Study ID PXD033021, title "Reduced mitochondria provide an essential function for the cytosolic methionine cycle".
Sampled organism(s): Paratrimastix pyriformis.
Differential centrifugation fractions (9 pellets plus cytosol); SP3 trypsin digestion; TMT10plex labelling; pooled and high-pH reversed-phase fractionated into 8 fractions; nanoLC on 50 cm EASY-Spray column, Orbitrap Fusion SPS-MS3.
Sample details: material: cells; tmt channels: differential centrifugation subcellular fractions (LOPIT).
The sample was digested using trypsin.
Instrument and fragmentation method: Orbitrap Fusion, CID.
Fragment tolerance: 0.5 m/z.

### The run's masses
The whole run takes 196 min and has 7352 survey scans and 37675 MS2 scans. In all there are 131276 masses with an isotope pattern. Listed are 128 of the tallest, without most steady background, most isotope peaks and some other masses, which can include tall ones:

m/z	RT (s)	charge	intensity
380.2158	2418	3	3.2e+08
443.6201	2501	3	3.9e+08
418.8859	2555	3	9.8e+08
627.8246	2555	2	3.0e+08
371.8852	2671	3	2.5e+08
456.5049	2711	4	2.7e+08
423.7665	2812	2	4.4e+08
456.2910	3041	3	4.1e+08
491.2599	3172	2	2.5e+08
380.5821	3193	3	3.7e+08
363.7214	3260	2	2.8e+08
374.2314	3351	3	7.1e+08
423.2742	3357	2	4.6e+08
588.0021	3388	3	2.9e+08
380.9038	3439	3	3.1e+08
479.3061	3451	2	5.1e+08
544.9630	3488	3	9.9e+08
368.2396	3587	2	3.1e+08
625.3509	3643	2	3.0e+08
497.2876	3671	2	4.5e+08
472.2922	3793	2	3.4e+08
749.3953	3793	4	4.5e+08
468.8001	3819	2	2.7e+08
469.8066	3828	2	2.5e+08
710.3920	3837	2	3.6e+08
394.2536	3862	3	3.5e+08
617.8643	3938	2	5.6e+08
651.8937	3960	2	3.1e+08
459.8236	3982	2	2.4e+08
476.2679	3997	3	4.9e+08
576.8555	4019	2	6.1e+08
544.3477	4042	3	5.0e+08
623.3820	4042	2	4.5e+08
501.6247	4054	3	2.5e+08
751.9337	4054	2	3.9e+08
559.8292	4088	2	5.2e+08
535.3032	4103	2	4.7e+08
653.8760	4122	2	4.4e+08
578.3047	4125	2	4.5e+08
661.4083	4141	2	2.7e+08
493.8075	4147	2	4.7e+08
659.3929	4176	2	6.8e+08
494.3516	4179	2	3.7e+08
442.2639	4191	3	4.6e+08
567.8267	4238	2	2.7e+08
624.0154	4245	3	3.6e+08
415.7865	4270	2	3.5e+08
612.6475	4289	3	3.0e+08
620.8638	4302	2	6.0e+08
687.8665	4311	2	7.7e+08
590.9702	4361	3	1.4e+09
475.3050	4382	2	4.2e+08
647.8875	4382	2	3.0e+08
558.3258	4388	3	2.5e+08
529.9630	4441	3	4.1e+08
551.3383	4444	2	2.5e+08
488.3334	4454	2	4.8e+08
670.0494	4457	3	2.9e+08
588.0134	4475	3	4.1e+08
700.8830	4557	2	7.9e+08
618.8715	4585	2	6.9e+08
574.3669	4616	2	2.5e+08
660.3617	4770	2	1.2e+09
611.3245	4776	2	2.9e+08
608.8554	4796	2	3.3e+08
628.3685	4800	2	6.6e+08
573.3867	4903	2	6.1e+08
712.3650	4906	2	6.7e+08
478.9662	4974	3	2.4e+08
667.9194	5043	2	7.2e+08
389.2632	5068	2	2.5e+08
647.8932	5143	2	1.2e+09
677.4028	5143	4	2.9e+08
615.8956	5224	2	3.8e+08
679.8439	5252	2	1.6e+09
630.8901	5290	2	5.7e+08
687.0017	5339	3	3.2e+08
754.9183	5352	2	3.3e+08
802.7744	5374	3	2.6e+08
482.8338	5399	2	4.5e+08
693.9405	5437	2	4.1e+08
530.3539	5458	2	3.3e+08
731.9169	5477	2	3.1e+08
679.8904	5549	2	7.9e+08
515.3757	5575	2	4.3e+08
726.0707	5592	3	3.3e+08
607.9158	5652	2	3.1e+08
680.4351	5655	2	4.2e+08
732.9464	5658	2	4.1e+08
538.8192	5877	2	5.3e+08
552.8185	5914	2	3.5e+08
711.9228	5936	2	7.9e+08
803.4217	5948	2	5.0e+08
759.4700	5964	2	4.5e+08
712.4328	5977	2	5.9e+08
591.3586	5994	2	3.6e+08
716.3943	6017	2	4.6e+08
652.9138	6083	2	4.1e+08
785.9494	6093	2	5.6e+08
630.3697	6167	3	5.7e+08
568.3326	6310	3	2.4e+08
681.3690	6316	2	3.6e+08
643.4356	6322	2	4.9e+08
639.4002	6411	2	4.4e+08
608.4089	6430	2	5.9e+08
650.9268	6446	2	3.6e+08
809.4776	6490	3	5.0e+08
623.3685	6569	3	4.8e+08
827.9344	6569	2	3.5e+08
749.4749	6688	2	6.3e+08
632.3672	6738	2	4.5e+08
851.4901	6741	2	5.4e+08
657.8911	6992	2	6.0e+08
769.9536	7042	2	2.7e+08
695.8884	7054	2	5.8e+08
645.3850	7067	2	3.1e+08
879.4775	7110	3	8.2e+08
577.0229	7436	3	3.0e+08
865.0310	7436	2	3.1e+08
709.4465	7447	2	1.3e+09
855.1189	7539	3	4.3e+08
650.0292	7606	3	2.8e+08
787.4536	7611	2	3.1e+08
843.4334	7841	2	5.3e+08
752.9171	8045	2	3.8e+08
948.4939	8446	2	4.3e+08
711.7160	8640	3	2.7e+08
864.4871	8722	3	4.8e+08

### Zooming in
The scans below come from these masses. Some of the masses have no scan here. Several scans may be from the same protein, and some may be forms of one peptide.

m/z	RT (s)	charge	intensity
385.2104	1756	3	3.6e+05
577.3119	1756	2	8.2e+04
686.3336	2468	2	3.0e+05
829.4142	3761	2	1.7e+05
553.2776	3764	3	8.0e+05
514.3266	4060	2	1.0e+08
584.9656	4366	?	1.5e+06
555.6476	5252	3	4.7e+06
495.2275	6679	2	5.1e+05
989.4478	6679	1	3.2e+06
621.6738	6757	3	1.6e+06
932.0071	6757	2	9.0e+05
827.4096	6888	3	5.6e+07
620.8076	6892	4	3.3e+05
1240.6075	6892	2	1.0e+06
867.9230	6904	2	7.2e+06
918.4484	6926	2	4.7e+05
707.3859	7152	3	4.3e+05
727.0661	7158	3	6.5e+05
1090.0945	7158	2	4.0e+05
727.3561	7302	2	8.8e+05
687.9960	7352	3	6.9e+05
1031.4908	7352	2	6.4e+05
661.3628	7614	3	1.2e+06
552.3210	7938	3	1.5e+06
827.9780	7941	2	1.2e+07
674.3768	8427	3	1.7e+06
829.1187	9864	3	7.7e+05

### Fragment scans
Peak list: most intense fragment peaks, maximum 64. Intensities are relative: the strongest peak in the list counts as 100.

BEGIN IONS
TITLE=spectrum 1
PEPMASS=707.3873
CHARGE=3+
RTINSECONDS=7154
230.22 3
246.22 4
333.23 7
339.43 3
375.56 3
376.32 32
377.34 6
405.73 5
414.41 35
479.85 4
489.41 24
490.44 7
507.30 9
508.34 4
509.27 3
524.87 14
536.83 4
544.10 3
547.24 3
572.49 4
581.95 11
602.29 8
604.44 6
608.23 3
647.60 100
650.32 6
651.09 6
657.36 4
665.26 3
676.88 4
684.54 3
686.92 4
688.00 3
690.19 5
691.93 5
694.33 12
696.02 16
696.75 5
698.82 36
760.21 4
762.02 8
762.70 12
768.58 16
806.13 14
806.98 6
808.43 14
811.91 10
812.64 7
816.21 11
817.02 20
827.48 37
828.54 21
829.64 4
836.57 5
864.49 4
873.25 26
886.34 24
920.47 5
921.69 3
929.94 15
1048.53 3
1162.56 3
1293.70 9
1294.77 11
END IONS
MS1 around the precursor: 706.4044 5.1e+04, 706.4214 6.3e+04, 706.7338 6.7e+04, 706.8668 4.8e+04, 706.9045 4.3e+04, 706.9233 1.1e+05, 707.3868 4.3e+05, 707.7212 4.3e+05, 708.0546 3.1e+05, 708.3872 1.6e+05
Annotation: 647.60 = b10^2+, 827.48 = y5, 414.41 = y5^2+, 376.32 = y1, 873.25 = b14^2+, 489.41 = y2, 828.54 = y5 isotope, 696.02 = b11^2+, 524.87 = b8^2+, 816.21 = b13^2+, 581.95 = b9^2+, 1293.70 = b10, 602.29 = y3, 490.44 = y2 isotope, 377.34 = y1 isotope, 920.47 = b6, 686.92 = b11-H2O^2+, 657.36 = y10^2+, 479.85 = y6^2+, 572.49 = y8^2+, 536.83 = y7^2+, 1048.53 = b8, 1162.56 = b9
Assignment: [TMT6plex]-VASC[Carbamidomethyl]C[Carbamidomethyl]LGANMPQLLK[TMT6plex]
Estimated confidence: almost certain
From: Pyruvate:ferredoxin oxidoreductase (PAPYR_12211, A0ABQ8U3W5)

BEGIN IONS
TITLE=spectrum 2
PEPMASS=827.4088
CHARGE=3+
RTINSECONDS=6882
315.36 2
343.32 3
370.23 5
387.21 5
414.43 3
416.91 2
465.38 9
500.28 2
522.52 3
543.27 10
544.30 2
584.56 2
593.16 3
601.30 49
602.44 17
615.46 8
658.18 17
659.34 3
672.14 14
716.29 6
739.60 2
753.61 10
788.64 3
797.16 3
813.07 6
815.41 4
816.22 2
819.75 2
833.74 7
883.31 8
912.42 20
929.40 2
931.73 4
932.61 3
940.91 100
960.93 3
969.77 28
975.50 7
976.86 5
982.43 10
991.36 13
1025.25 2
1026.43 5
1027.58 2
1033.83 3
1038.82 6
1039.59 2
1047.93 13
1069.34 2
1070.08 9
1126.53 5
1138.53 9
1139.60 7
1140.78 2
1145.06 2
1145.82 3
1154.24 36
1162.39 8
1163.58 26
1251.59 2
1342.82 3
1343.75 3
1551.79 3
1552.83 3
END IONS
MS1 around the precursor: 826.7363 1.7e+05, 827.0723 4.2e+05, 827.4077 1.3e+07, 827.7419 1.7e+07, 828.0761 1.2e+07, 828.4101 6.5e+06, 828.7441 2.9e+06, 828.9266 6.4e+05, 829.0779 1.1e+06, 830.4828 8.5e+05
Annotation: 940.91 = b13^2+, 601.30 = y5, 969.77 = y15^2+, 912.42 = b6-NH3 or y14^2+, 658.18 = b4, 602.44 = y5 isotope, 672.14 = b9^2+, 1047.93 = b15^2+, 991.36 = b14^2+, 543.27 = b3, 982.43 = b14-NH3^2+ or b14-H2O^2+, 753.61 = b10^2+, 1138.53 = y9, 465.38 = b6^2+, 615.46 = b8^2+, 1139.60 = y9 isotope, 975.50 = y8, 716.29 = y6, 1026.43 = b7-NH3, 370.23 = y3-NH3, 387.21 = y3, 815.41 = y7, 659.34 = b4 isotope, 343.32 = b1, 1551.79 = y12, 1552.83 = y12 isotope, 1342.82 = b9, 544.30 = b3 isotope, 1251.59 = y10, 929.40 = b6, 500.28 = y4, 816.22 = y7 isotope, 1027.58 = b7-NH3 isotope
Assignment: [TMT6plex]-IAEDRDNWIYC[Carbamidomethyl]VDTLPDR
Estimated confidence: almost certain
From: Pyruvate:ferredoxin oxidoreductase (PAPYR_12211, A0ABQ8U3W5)

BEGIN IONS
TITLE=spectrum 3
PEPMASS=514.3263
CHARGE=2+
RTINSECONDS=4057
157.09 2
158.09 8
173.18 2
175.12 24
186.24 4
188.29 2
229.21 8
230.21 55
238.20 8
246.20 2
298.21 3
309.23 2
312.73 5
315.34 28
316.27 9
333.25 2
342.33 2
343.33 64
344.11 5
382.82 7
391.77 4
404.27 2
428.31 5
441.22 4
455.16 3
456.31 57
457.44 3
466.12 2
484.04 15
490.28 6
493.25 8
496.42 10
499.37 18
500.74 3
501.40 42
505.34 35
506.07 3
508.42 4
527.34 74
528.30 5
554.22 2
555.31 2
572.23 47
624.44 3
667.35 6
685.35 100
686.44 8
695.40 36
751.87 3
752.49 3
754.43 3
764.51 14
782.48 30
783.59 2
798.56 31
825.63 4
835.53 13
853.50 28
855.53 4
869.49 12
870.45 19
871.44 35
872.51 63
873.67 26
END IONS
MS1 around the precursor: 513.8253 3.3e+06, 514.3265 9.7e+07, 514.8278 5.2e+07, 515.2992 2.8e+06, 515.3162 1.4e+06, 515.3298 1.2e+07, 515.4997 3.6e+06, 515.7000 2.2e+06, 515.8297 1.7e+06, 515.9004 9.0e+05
Annotation: 685.35 = y7, 527.34 = b3, 343.33 = b1 or y7^2+, 456.31 = b2, 572.23 = y6, 501.40 = y5, 695.40 = b5, 505.34 = precursor-H2O^2+, 782.48 = b6, 315.34 = a1, 853.50 = b7, 175.12 = y1, 499.37 = a3, 764.51 = b6-H2O, 835.53 = b7-H2O, 686.44 = y7 isotope, 158.09 = y1-NH3, 528.30 = b3 isotope, 428.31 = a2, 754.43 = a6, 624.44 = b4, 457.44 = b2 isotope, 404.27 = y4, 555.31 = y6-NH3, 554.22 = y6-H2O, 783.59 = b6 isotope, 246.20 = y2, 157.09 = y1-H2O, 333.25 = y3
Assignment: [TMT6plex]-LLAPASAR
Estimated confidence: almost certain
From: Pyruvate:ferredoxin oxidoreductase (PAPYR_12211, A0ABQ8U3W5)

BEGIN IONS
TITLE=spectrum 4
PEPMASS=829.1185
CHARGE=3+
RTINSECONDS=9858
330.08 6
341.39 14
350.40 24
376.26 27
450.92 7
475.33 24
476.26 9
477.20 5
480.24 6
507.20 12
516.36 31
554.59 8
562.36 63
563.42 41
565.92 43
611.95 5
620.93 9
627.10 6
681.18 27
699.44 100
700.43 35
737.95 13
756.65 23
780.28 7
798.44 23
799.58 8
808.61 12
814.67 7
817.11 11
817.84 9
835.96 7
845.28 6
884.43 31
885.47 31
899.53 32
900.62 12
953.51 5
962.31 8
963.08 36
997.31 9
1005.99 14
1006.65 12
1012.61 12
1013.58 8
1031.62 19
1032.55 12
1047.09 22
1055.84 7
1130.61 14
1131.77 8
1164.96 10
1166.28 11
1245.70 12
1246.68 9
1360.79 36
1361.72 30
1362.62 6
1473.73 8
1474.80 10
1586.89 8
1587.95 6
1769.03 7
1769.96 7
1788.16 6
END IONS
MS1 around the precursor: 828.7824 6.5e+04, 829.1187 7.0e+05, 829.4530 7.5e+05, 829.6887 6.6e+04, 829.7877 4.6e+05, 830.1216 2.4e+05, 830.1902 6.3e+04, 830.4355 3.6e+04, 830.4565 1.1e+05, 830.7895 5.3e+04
Annotation: 699.44 = y4, 562.36 = y3, 565.92 = b7^2+, 1360.79 = b9, 700.43 = y4 isotope, 899.53 = y6, 884.43 = b5, 516.36 = b6^2+, 1361.72 = b9 isotope, 681.18 = b9^2+, 376.26 = y1, 350.40 = y4^2+, 475.33 = y2, 798.44 = y5, 1047.09 = y16^2+, 1031.62 = b6, 1005.99 = b15^2+, 1130.61 = b7, 1245.70 = b8, 1012.61 = y7, 900.62 = y6 isotope, 1032.55 = b6 isotope, 1246.68 = b8 isotope, 476.26 = y2 isotope, 620.93 = y9^2+, 799.58 = y5 isotope, 1586.89 = b11, 1013.58 = y7 isotope, 1473.73 = b10, 554.59 = y8-H2O^2+, 1131.77 = b7 isotope, 962.31 = b14^2+, 1055.84 = b16^2+, 1769.03 = b13-H2O, 1769.96 = b13-H2O isotope, 1587.95 = b11 isotope, 480.24 = b2, 953.51 = b14-H2O^2+, 611.95 = y9-H2O^2+
Assignment: [TMT6plex]-YSFEQFVDDLLTVHSVK[TMT6plex]
Estimated confidence: almost certain
From: Hydrogenase maturase (PAPYR_1252, A0ABQ8UWZ2)

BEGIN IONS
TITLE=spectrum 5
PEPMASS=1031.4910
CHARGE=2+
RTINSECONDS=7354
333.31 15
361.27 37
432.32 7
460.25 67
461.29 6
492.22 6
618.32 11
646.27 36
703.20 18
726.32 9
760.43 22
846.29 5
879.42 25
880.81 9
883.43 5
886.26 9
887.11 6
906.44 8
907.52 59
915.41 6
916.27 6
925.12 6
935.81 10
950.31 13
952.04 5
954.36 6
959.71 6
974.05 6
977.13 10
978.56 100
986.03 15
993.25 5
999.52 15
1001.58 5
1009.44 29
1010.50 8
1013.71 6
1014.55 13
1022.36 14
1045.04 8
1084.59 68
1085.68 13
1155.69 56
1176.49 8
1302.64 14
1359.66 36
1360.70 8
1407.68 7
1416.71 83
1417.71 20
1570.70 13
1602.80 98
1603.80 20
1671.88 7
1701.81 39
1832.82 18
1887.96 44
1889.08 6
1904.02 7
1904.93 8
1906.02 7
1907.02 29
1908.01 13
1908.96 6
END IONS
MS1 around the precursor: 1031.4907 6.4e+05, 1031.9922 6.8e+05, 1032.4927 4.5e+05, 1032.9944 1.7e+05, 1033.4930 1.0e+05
Annotation: 978.56 = b7, 1602.80 = y14, 1416.71 = y13, 1084.59 = y9, 460.25 = b2, 907.52 = b6, 1155.69 = y10, 1887.96 = b15, 1701.81 = y15, 361.27 = b1, 646.27 = b3, 1359.66 = y12, 879.42 = a6, 760.43 = b5, 1603.80 = y14 isotope, 1417.71 = y13 isotope, 333.31 = a1, 1022.36 = precursor-H2O^2+, 1302.64 = y11, 1085.68 = y9 isotope, 1570.70 = b12, 618.32 = a3, 886.26 = y7, 726.32 = y6, 1360.70 = y12 isotope, 1407.68 = b11, 432.32 = a2, 1671.88 = b13, 461.29 = b2 isotope, 1889.08 = b15 isotope, 887.11 = y7 isotope, 492.22 = y4
Assignment: [TMT6plex]-MVWGGFAPTC[Carbamidomethyl]AYTTDR
Estimated confidence: almost certain
From: Pyruvate:ferredoxin oxidoreductase (PAPYR_12211, A0ABQ8U3W5)

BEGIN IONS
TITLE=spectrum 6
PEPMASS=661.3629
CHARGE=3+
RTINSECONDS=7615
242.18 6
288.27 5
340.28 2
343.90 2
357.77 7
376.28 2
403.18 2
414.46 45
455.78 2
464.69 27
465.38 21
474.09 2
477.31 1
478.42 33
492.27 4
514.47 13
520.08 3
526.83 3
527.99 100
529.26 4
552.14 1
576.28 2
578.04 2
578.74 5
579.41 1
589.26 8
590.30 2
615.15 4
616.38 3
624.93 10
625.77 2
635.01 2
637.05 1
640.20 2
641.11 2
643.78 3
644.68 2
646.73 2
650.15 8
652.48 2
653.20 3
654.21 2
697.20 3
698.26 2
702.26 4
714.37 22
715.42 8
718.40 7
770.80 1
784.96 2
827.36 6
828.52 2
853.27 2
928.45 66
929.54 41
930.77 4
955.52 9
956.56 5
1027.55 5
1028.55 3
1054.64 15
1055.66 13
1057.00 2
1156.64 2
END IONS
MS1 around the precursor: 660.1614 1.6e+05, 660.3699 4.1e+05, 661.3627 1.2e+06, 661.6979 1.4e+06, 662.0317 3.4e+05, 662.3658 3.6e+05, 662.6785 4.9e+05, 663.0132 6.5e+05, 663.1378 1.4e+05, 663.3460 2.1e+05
Annotation: 527.99 = b8^2+, 928.45 = y8, 414.46 = b6^2+, 929.54 = y8 isotope, 478.42 = b7^2+, 464.69 = y8^2+, 714.37 = b5, 1054.64 = b8, 514.47 = y9^2+, 955.52 = b7, 715.42 = b5 isotope, 589.26 = y5, 827.36 = b6, 1027.55 = y9, 956.56 = b7 isotope, 288.27 = y2, 702.26 = y6, 1028.55 = y9 isotope, 576.28 = b9^2+, 635.01 = y11^2+, 828.52 = b6 isotope, 403.18 = y3, 590.30 = y5 isotope
Assignment: [TMT6plex]-AAQDVLQVPELN[Deamidated]ADLR
Estimated confidence: almost certain
From: Pyruvate:ferredoxin oxidoreductase (PAPYR_12211, A0ABQ8U3W5)

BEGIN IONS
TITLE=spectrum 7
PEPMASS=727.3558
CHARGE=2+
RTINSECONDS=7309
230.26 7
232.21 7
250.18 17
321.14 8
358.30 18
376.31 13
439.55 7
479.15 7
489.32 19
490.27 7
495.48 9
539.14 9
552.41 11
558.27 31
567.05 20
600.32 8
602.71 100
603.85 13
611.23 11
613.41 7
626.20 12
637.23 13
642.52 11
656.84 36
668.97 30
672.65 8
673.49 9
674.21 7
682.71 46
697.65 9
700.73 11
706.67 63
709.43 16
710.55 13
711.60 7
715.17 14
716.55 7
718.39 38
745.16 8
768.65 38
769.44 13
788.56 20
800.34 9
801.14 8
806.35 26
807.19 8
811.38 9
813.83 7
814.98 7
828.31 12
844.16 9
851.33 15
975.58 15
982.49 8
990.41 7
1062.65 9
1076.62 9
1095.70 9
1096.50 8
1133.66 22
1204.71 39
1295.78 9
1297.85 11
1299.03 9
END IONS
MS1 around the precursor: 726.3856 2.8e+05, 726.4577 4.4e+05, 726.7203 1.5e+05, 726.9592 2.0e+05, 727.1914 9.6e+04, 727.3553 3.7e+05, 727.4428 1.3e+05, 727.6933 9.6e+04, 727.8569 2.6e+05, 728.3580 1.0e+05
Annotation: 1204.71 = b9, 718.39 = precursor-H2O^2+, 558.27 = a3, 1133.66 = b8, 358.30 = b1, 250.18 = y2, 975.58 = b6, 626.20 = y6, 1062.65 = b7, 1096.50 = y10, 321.14 = y3, 982.49 = y9-NH3, 232.21 = y2-H2O, 479.15 = y5
Assignment: [TMT6plex]-QPMLEFSAAC[Carbamidomethyl]A
Estimated confidence: almost certain
From: Pyruvate:ferredoxin oxidoreductase (PAPYR_12211, A0ABQ8U3W5)

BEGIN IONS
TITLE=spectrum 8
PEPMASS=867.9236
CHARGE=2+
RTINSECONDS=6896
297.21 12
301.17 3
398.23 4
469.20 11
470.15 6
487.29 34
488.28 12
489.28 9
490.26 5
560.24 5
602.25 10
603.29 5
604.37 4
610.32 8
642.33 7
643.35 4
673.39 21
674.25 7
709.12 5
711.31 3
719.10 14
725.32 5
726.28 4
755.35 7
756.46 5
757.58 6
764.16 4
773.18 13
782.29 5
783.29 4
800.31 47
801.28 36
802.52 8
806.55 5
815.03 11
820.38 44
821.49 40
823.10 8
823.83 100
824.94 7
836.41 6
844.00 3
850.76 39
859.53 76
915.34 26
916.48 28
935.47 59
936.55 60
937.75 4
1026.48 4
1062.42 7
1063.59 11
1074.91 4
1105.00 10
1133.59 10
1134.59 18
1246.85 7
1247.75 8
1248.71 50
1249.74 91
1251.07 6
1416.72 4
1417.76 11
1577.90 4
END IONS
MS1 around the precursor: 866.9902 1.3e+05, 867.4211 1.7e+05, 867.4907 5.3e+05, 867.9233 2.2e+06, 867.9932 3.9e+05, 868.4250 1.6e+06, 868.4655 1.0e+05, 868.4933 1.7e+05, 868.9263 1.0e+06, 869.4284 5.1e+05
Annotation: 935.47 = b6, 1248.71 = b9, 800.31 = y8, 820.38 = b5, 487.29 = y5, 915.34 = y9, 673.39 = b4, 488.28 = y5 isotope, 469.20 = y5-H2O, 602.25 = y6, 1133.59 = b8, 674.25 = b4 isotope, 1062.42 = y10, 560.24 = b3, 603.29 = y6 isotope, 782.29 = y8-H2O, 1416.72 = b11, 301.17 = y3-H2O
Assignment: [TMT6plex]-SNEIFDPTDPAQTA
Estimated confidence: almost certain
From: Pyruvate:ferredoxin oxidoreductase (PAPYR_12211, A0ABQ8U3W5)

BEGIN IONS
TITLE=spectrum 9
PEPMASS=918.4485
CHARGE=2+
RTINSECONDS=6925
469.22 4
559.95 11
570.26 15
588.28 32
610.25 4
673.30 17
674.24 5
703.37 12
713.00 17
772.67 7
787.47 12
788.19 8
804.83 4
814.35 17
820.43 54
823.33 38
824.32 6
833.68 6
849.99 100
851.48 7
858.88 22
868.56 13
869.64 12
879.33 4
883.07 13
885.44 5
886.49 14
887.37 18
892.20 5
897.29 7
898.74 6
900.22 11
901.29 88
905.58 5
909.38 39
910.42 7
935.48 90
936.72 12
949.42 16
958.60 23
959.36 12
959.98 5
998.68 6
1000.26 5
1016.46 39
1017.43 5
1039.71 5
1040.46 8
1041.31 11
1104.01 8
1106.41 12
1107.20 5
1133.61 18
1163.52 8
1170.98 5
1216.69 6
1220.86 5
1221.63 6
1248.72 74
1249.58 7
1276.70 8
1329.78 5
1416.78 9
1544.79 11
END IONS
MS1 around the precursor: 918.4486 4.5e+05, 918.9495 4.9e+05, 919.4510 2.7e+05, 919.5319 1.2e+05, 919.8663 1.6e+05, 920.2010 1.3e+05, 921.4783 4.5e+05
Relative to scan 8, this peptide measures about 101.05 Da heavier. The peaks in common include that scan's b4, b5, b6, b8, b9 and b11. Shifted by that mass: that scan's y5 to 588.28 (y6 here), y6 to 703.37 (y7 here), y8 to 901.29 (y9 here), y9 to 1016.46 (y10 here), y10 to 1163.52 (y11 here).
Annotation: 935.48 = b6, 901.29 = y9, 1248.72 = b9, 820.43 = b5, 909.38 = precursor-H2O^2+, 1016.46 = y10, 588.28 = y6, 1133.61 = b8, 673.30 = b4, 570.26 = y6-H2O, 703.37 = y7, 1544.79 = b12, 1416.78 = b11, 1163.52 = y11, 1276.70 = y12, 1249.58 = b9 isotope, 674.24 = b4 isotope, 1017.43 = y10 isotope
Assignment: [TMT6plex]-SNEIFDPTDPAQTAT
Estimated confidence: almost certain
From: Pyruvate:ferredoxin oxidoreductase (PAPYR_12211, A0ABQ8U3W5)

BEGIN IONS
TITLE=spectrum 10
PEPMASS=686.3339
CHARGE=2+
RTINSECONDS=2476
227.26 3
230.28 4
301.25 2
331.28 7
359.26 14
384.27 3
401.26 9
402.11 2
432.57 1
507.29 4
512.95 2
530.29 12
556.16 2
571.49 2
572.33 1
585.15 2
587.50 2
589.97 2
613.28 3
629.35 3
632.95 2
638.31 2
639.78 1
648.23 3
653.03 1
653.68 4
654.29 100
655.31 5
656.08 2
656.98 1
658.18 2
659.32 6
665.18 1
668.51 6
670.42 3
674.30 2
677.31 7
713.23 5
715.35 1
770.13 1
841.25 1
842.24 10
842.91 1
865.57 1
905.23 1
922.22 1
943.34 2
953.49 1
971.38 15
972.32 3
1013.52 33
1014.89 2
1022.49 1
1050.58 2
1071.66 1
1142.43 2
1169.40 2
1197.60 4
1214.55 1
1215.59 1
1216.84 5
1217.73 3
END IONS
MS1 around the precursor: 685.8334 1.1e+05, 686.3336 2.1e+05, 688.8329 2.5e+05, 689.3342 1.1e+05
Annotation: 1013.52 = y9, 971.38 = b7, 359.26 = b1, 530.29 = y4, 842.24 = b6 or y7-NH3, 401.26 = y3, 677.31 = precursor-H2O^2+, 331.28 = a1, 659.32 = y5, 507.29 = y9^2+, 1197.60 = b9, 384.27 = y3-NH3, 972.32 = b7 isotope, 402.11 = y3 isotope
Assignment: [TMT6plex]-EPGAEEEPER
Estimated confidence: almost certain
From: ubiquitinyl hydrolase 1 (PAPYR_3697, A0ABQ8UU85)

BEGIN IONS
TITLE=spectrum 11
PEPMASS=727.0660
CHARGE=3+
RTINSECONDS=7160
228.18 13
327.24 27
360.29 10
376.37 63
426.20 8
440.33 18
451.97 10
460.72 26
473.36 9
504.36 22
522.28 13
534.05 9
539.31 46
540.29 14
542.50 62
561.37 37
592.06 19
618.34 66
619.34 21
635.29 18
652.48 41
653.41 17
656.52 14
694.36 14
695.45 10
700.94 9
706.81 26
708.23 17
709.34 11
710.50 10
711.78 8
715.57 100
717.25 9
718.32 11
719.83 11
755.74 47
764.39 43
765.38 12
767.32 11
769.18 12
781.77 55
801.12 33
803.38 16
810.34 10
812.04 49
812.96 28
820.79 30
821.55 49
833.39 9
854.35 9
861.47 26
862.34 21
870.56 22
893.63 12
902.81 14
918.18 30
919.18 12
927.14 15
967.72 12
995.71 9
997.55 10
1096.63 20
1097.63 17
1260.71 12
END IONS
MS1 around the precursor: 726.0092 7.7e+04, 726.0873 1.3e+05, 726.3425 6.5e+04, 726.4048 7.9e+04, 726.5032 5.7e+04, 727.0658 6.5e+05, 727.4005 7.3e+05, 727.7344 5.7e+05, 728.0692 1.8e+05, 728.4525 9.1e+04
Annotation: 618.34 = y4, 376.37 = y1, 542.50 = y8^2+, 781.77 = b14^2+, 812.04 = y13-H2O^2+, 539.31 = b5, 764.39 = y12^2+, 652.48 = b6, 561.37 = y3, 801.12 = b15-H2O^2+, 918.18 = y15-H2O^2+, 820.79 = y13^2+, 327.24 = b3, 706.81 = y11^2+, 504.36 = y2, 870.56 = y14^2+, 619.34 = y4 isotope, 1096.63 = b10, 592.06 = y9^2+, 440.33 = b4, 1097.63 = b10 isotope, 653.41 = b6 isotope, 927.14 = y15^2+, 656.52 = y10^2+, 902.81 = b17^2+, 540.29 = b5 isotope, 228.18 = b2, 893.63 = b17-H2O^2+, 967.72 = y16-H2O^2+, 360.29 = y5^2+, 997.55 = b9, 833.39 = y6
Assignment: LNVLVLDTEVYSNTGGQK[TMT6plex]
Estimated confidence: almost certain
From: Pyruvate:ferredoxin oxidoreductase (PAPYR_12211, A0ABQ8U3W5)

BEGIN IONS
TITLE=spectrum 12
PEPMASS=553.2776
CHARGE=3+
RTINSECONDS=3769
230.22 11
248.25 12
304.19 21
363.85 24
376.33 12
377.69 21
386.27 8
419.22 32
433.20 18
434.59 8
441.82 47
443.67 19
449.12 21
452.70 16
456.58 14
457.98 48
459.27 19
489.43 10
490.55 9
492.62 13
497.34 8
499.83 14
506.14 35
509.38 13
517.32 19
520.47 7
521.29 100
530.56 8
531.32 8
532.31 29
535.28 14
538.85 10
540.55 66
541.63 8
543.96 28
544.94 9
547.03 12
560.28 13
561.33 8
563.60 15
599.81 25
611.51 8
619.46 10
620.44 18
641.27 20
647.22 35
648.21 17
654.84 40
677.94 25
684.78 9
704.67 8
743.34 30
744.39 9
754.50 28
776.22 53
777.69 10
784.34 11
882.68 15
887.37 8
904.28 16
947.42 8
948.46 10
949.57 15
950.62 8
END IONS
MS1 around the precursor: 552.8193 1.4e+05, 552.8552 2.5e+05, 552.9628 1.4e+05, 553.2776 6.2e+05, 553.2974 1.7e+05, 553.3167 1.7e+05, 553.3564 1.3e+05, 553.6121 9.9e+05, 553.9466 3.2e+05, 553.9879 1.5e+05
Annotation: 776.22 = y6, 441.82 = b7^2+, 506.14 = b8^2+, 647.22 = y5, 419.22 = y3, 532.31 = y4, 754.50 = b6, 677.94 = b11^2+, 304.19 = y2, 377.69 = b6^2+, 641.27 = b5, 620.44 = b10^2+, 648.21 = y5 isotope, 452.70 = y7^2+, 904.28 = y7, 882.68 = b7, 509.38 = y8^2+, 611.51 = b10-H2O^2+, 497.34 = b8-H2O^2+, 520.47 = y12^3+
Assignment: VYHQLLQEDIDER
Estimated confidence: almost certain
From: Pyruvate:ferredoxin oxidoreductase (PAPYR_12211, A0ABQ8U3W5)

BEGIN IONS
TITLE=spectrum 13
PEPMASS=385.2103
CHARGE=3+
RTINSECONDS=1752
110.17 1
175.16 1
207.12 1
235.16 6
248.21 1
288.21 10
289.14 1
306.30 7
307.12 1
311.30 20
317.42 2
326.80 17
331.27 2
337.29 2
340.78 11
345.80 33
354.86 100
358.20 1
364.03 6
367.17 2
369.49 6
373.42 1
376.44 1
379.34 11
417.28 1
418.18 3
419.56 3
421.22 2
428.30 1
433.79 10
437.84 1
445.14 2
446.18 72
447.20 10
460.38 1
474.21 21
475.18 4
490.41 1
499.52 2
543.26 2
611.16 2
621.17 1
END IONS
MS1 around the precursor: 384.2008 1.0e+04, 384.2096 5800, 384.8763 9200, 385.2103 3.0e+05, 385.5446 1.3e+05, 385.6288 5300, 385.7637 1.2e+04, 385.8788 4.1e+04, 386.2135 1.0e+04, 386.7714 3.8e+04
Annotation: 354.86 = y6^2+, 446.18 = b2, 345.80 = y6-H2O^2+, 474.21 = y4, 340.78 = b4^2+, 379.34 = precursor-H2O^3+, 447.20 = b2 isotope, 288.21 = y2, 433.79 = b6^2+, 306.30 = y5^2+, 475.18 = y4 isotope, 418.18 = a2, 543.26 = b3
Assignment: [TMT6plex]-SEPHGEIR
Estimated confidence: almost certain
From: Hydrogenase maturase (PAPYR_1252, A0ABQ8UWZ2)

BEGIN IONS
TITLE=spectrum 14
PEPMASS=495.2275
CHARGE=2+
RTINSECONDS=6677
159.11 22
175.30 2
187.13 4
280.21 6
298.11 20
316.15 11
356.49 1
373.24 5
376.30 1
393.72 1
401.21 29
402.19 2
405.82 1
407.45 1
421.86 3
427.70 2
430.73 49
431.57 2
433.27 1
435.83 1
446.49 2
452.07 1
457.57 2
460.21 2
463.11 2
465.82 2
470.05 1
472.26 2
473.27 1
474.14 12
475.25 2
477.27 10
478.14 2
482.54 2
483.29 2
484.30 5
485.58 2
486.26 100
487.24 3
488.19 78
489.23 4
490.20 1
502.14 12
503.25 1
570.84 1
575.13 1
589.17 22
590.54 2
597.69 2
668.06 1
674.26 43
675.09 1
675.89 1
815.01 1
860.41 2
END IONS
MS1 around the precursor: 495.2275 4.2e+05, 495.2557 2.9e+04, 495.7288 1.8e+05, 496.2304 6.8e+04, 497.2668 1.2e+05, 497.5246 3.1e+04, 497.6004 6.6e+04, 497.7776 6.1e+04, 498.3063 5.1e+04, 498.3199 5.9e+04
Annotation: 486.26 = precursor-H2O^2+, 488.19 = y4, 430.73 = y6^2+, 674.26 = y5, 401.21 = y3, 159.11 = imm W, 589.17 = b4, 298.11 = b2-H2O, 502.14 = b3, 474.14 = a3, 316.15 = b2, 484.30 = b3-H2O, 489.23 = y4 isotope, 402.19 = y3 isotope, 503.25 = b3 isotope, 675.09 = y5 isotope
Assignment: [Acetyl]-SWWSPER
Estimated confidence: almost certain
From: Hydrogenase maturase (PAPYR_1252, A0ABQ8UWZ2)

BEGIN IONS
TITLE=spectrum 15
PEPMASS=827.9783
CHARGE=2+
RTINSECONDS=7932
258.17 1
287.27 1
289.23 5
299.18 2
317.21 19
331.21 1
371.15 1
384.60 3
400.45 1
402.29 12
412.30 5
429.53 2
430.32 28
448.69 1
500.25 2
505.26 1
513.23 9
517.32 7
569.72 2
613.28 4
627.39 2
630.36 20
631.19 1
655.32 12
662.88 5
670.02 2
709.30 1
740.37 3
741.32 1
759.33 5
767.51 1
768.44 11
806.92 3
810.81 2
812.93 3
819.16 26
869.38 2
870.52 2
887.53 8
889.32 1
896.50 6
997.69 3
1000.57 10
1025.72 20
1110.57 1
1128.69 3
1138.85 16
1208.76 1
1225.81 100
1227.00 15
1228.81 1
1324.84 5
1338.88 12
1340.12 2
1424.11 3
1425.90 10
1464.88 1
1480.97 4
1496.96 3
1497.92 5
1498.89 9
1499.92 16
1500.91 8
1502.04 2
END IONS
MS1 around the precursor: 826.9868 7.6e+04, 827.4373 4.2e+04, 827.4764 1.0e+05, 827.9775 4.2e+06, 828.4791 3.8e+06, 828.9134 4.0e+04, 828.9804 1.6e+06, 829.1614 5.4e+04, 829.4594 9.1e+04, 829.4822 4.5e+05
Annotation: 1225.81 = y10, 430.32 = b2, 819.16 = precursor-H2O^2+, 630.36 = y5, 1025.72 = b7, 317.21 = b1, 1138.85 = b8, 1227.00 = y10 isotope, 1338.88 = y11, 655.32 = b4, 402.29 = a2, 768.44 = b5, 1000.57 = y8, 887.53 = y7, 517.32 = y4, 896.50 = b6, 759.33 = y6, 1324.84 = b9, 289.23 = a1, 412.30 = b2-H2O, 1480.97 = b11, 1128.69 = y9, 997.69 = a7, 740.37 = a5, 331.21 = y3, 631.19 = y5 isotope
Assignment: [TMT6plex]-SLPQLQELWVGR
Estimated confidence: almost certain
From: Pyruvate:ferredoxin oxidoreductase (PAPYR_12211, A0ABQ8U3W5)

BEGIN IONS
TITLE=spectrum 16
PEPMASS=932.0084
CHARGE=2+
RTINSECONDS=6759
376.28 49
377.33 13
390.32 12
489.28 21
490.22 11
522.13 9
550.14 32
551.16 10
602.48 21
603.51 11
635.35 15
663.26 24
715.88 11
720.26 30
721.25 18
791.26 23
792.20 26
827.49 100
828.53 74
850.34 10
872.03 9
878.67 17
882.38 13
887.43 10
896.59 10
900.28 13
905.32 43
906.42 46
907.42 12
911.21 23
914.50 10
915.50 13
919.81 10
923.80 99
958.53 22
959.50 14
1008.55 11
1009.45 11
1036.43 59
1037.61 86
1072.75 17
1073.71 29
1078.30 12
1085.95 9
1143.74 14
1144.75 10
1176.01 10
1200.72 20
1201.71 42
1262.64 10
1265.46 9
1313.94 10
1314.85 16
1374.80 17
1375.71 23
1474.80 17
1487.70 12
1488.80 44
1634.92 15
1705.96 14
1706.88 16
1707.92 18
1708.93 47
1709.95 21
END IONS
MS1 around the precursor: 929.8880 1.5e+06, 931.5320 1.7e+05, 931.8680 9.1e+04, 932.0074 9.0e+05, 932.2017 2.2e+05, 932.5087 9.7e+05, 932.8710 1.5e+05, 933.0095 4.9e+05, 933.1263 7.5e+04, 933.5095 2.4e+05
Relative to scan 1, the neutral mass is about 257.14 Da lighter. Recurring here: that scan's y1, y2, y3 and y5. Shifted by that mass: that scan's b6 to 663.26 (b3 here), b8 to 791.26 (b5 here), b9 to 905.32 (b6 here), b10 to 1036.43 (b7 here).
Annotation: 827.49 = y5, 923.80 = precursor-NH3^2+, 1036.43 = b7, 376.28 = y1, 905.32 = b6, 550.14 = b2, 720.26 = b4, 663.26 = b3, 791.26 = b5, 958.53 = y6, 489.28 = y2, 602.48 = y3, 1200.72 = y9, 635.35 = a3, 959.50 = y6 isotope, 1143.74 = y8, 377.33 = y1 isotope, 1487.70 = b11, 1144.75 = y8 isotope, 887.43 = b6-H2O, 551.16 = b2 isotope, 522.13 = a2
Assignment: [TMT6plex]-C[Carbamidomethyl]C[Carbamidomethyl]LGANMPQLLK[TMT6plex]
Estimated confidence: almost certain
From: Pyruvate:ferredoxin oxidoreductase (PAPYR_12211, A0ABQ8U3W5)

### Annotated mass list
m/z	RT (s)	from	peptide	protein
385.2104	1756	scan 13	[TMT6plex]-SEPHGEIR	Hydrogenase maturase (A0ABQ8UWZ2)
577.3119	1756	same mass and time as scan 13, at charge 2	[TMT6plex]-SEPHGEIR	Hydrogenase maturase (A0ABQ8UWZ2)
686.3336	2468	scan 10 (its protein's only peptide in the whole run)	[TMT6plex]-EPGAEEEPER	ubiquitinyl hydrolase 1 (A0ABQ8UU85) (rests on one peptide)
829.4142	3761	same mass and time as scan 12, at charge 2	VYHQLLQEDIDER	Pyruvate:ferredoxin oxidoreductase (A0ABQ8U3W5)
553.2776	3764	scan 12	VYHQLLQEDIDER	Pyruvate:ferredoxin oxidoreductase (A0ABQ8U3W5)
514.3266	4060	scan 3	[TMT6plex]-LLAPASAR	Pyruvate:ferredoxin oxidoreductase (A0ABQ8U3W5)
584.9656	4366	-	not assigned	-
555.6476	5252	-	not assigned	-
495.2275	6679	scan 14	[Acetyl]-SWWSPER	Hydrogenase maturase (A0ABQ8UWZ2)
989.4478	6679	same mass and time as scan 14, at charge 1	[Acetyl]-SWWSPER	Hydrogenase maturase (A0ABQ8UWZ2)
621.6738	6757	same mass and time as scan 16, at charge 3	[TMT6plex]-C[Carbamidomethyl]C[Carbamidomethyl]LGANMPQLLK[TMT6plex]	Pyruvate:ferredoxin oxidoreductase (A0ABQ8U3W5)
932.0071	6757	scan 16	[TMT6plex]-C[Carbamidomethyl]C[Carbamidomethyl]LGANMPQLLK[TMT6plex]	Pyruvate:ferredoxin oxidoreductase (A0ABQ8U3W5)
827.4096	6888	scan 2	[TMT6plex]-IAEDRDNWIYC[Carbamidomethyl]VDTLPDR	Pyruvate:ferredoxin oxidoreductase (A0ABQ8U3W5)
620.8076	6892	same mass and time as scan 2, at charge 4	[TMT6plex]-IAEDRDNWIYC[Carbamidomethyl]VDTLPDR	Pyruvate:ferredoxin oxidoreductase (A0ABQ8U3W5)
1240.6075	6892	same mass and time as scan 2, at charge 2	[TMT6plex]-IAEDRDNWIYC[Carbamidomethyl]VDTLPDR	Pyruvate:ferredoxin oxidoreductase (A0ABQ8U3W5)
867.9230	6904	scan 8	[TMT6plex]-SNEIFDPTDPAQTA	Pyruvate:ferredoxin oxidoreductase (A0ABQ8U3W5)
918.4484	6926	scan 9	[TMT6plex]-SNEIFDPTDPAQTAT	Pyruvate:ferredoxin oxidoreductase (A0ABQ8U3W5)
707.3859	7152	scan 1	[TMT6plex]-VASC[Carbamidomethyl]C[Carbamidomethyl]LGANMPQLLK[TMT6plex]	Pyruvate:ferredoxin oxidoreductase (A0ABQ8U3W5)
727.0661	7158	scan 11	LNVLVLDTEVYSNTGGQK[TMT6plex]	Pyruvate:ferredoxin oxidoreductase (A0ABQ8U3W5)
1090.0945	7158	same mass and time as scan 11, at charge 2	LNVLVLDTEVYSNTGGQK[TMT6plex]	Pyruvate:ferredoxin oxidoreductase (A0ABQ8U3W5)
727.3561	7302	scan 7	[TMT6plex]-QPMLEFSAAC[Carbamidomethyl]A	Pyruvate:ferredoxin oxidoreductase (A0ABQ8U3W5)
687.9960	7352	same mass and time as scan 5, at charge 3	[TMT6plex]-MVWGGFAPTC[Carbamidomethyl]AYTTDR	Pyruvate:ferredoxin oxidoreductase (A0ABQ8U3W5)
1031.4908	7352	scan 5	[TMT6plex]-MVWGGFAPTC[Carbamidomethyl]AYTTDR	Pyruvate:ferredoxin oxidoreductase (A0ABQ8U3W5)
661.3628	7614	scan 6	[TMT6plex]-AAQDVLQVPELN[Deamidated]ADLR	Pyruvate:ferredoxin oxidoreductase (A0ABQ8U3W5)
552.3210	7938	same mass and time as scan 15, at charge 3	[TMT6plex]-SLPQLQELWVGR	Pyruvate:ferredoxin oxidoreductase (A0ABQ8U3W5)
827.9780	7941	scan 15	[TMT6plex]-SLPQLQELWVGR	Pyruvate:ferredoxin oxidoreductase (A0ABQ8U3W5)
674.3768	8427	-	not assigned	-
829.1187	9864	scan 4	[TMT6plex]-YSFEQFVDDLLTVHSVK[TMT6plex]	Hydrogenase maturase (A0ABQ8UWZ2)

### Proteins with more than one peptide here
- Scans 1, 2, 3, 5, 6, 7, 8, 9, 11, 12, 15 and 16: 12 peptides of Pyruvate:ferredoxin oxidoreductase (PAPYR_12211, A0ABQ8U3W5). These scans cover residues 1487-1519, 1527-1537, 1566-1581, 1617-1632, 1658-1677, 1712-1729, 1765-1779 and 1804-1816 of its 1870 residues.
- Scans 4, 13 and 14: 3 peptides of Hydrogenase maturase (PAPYR_1252, A0ABQ8UWZ2). These scans cover residues 2-8 and 172-196 of its 635 residues.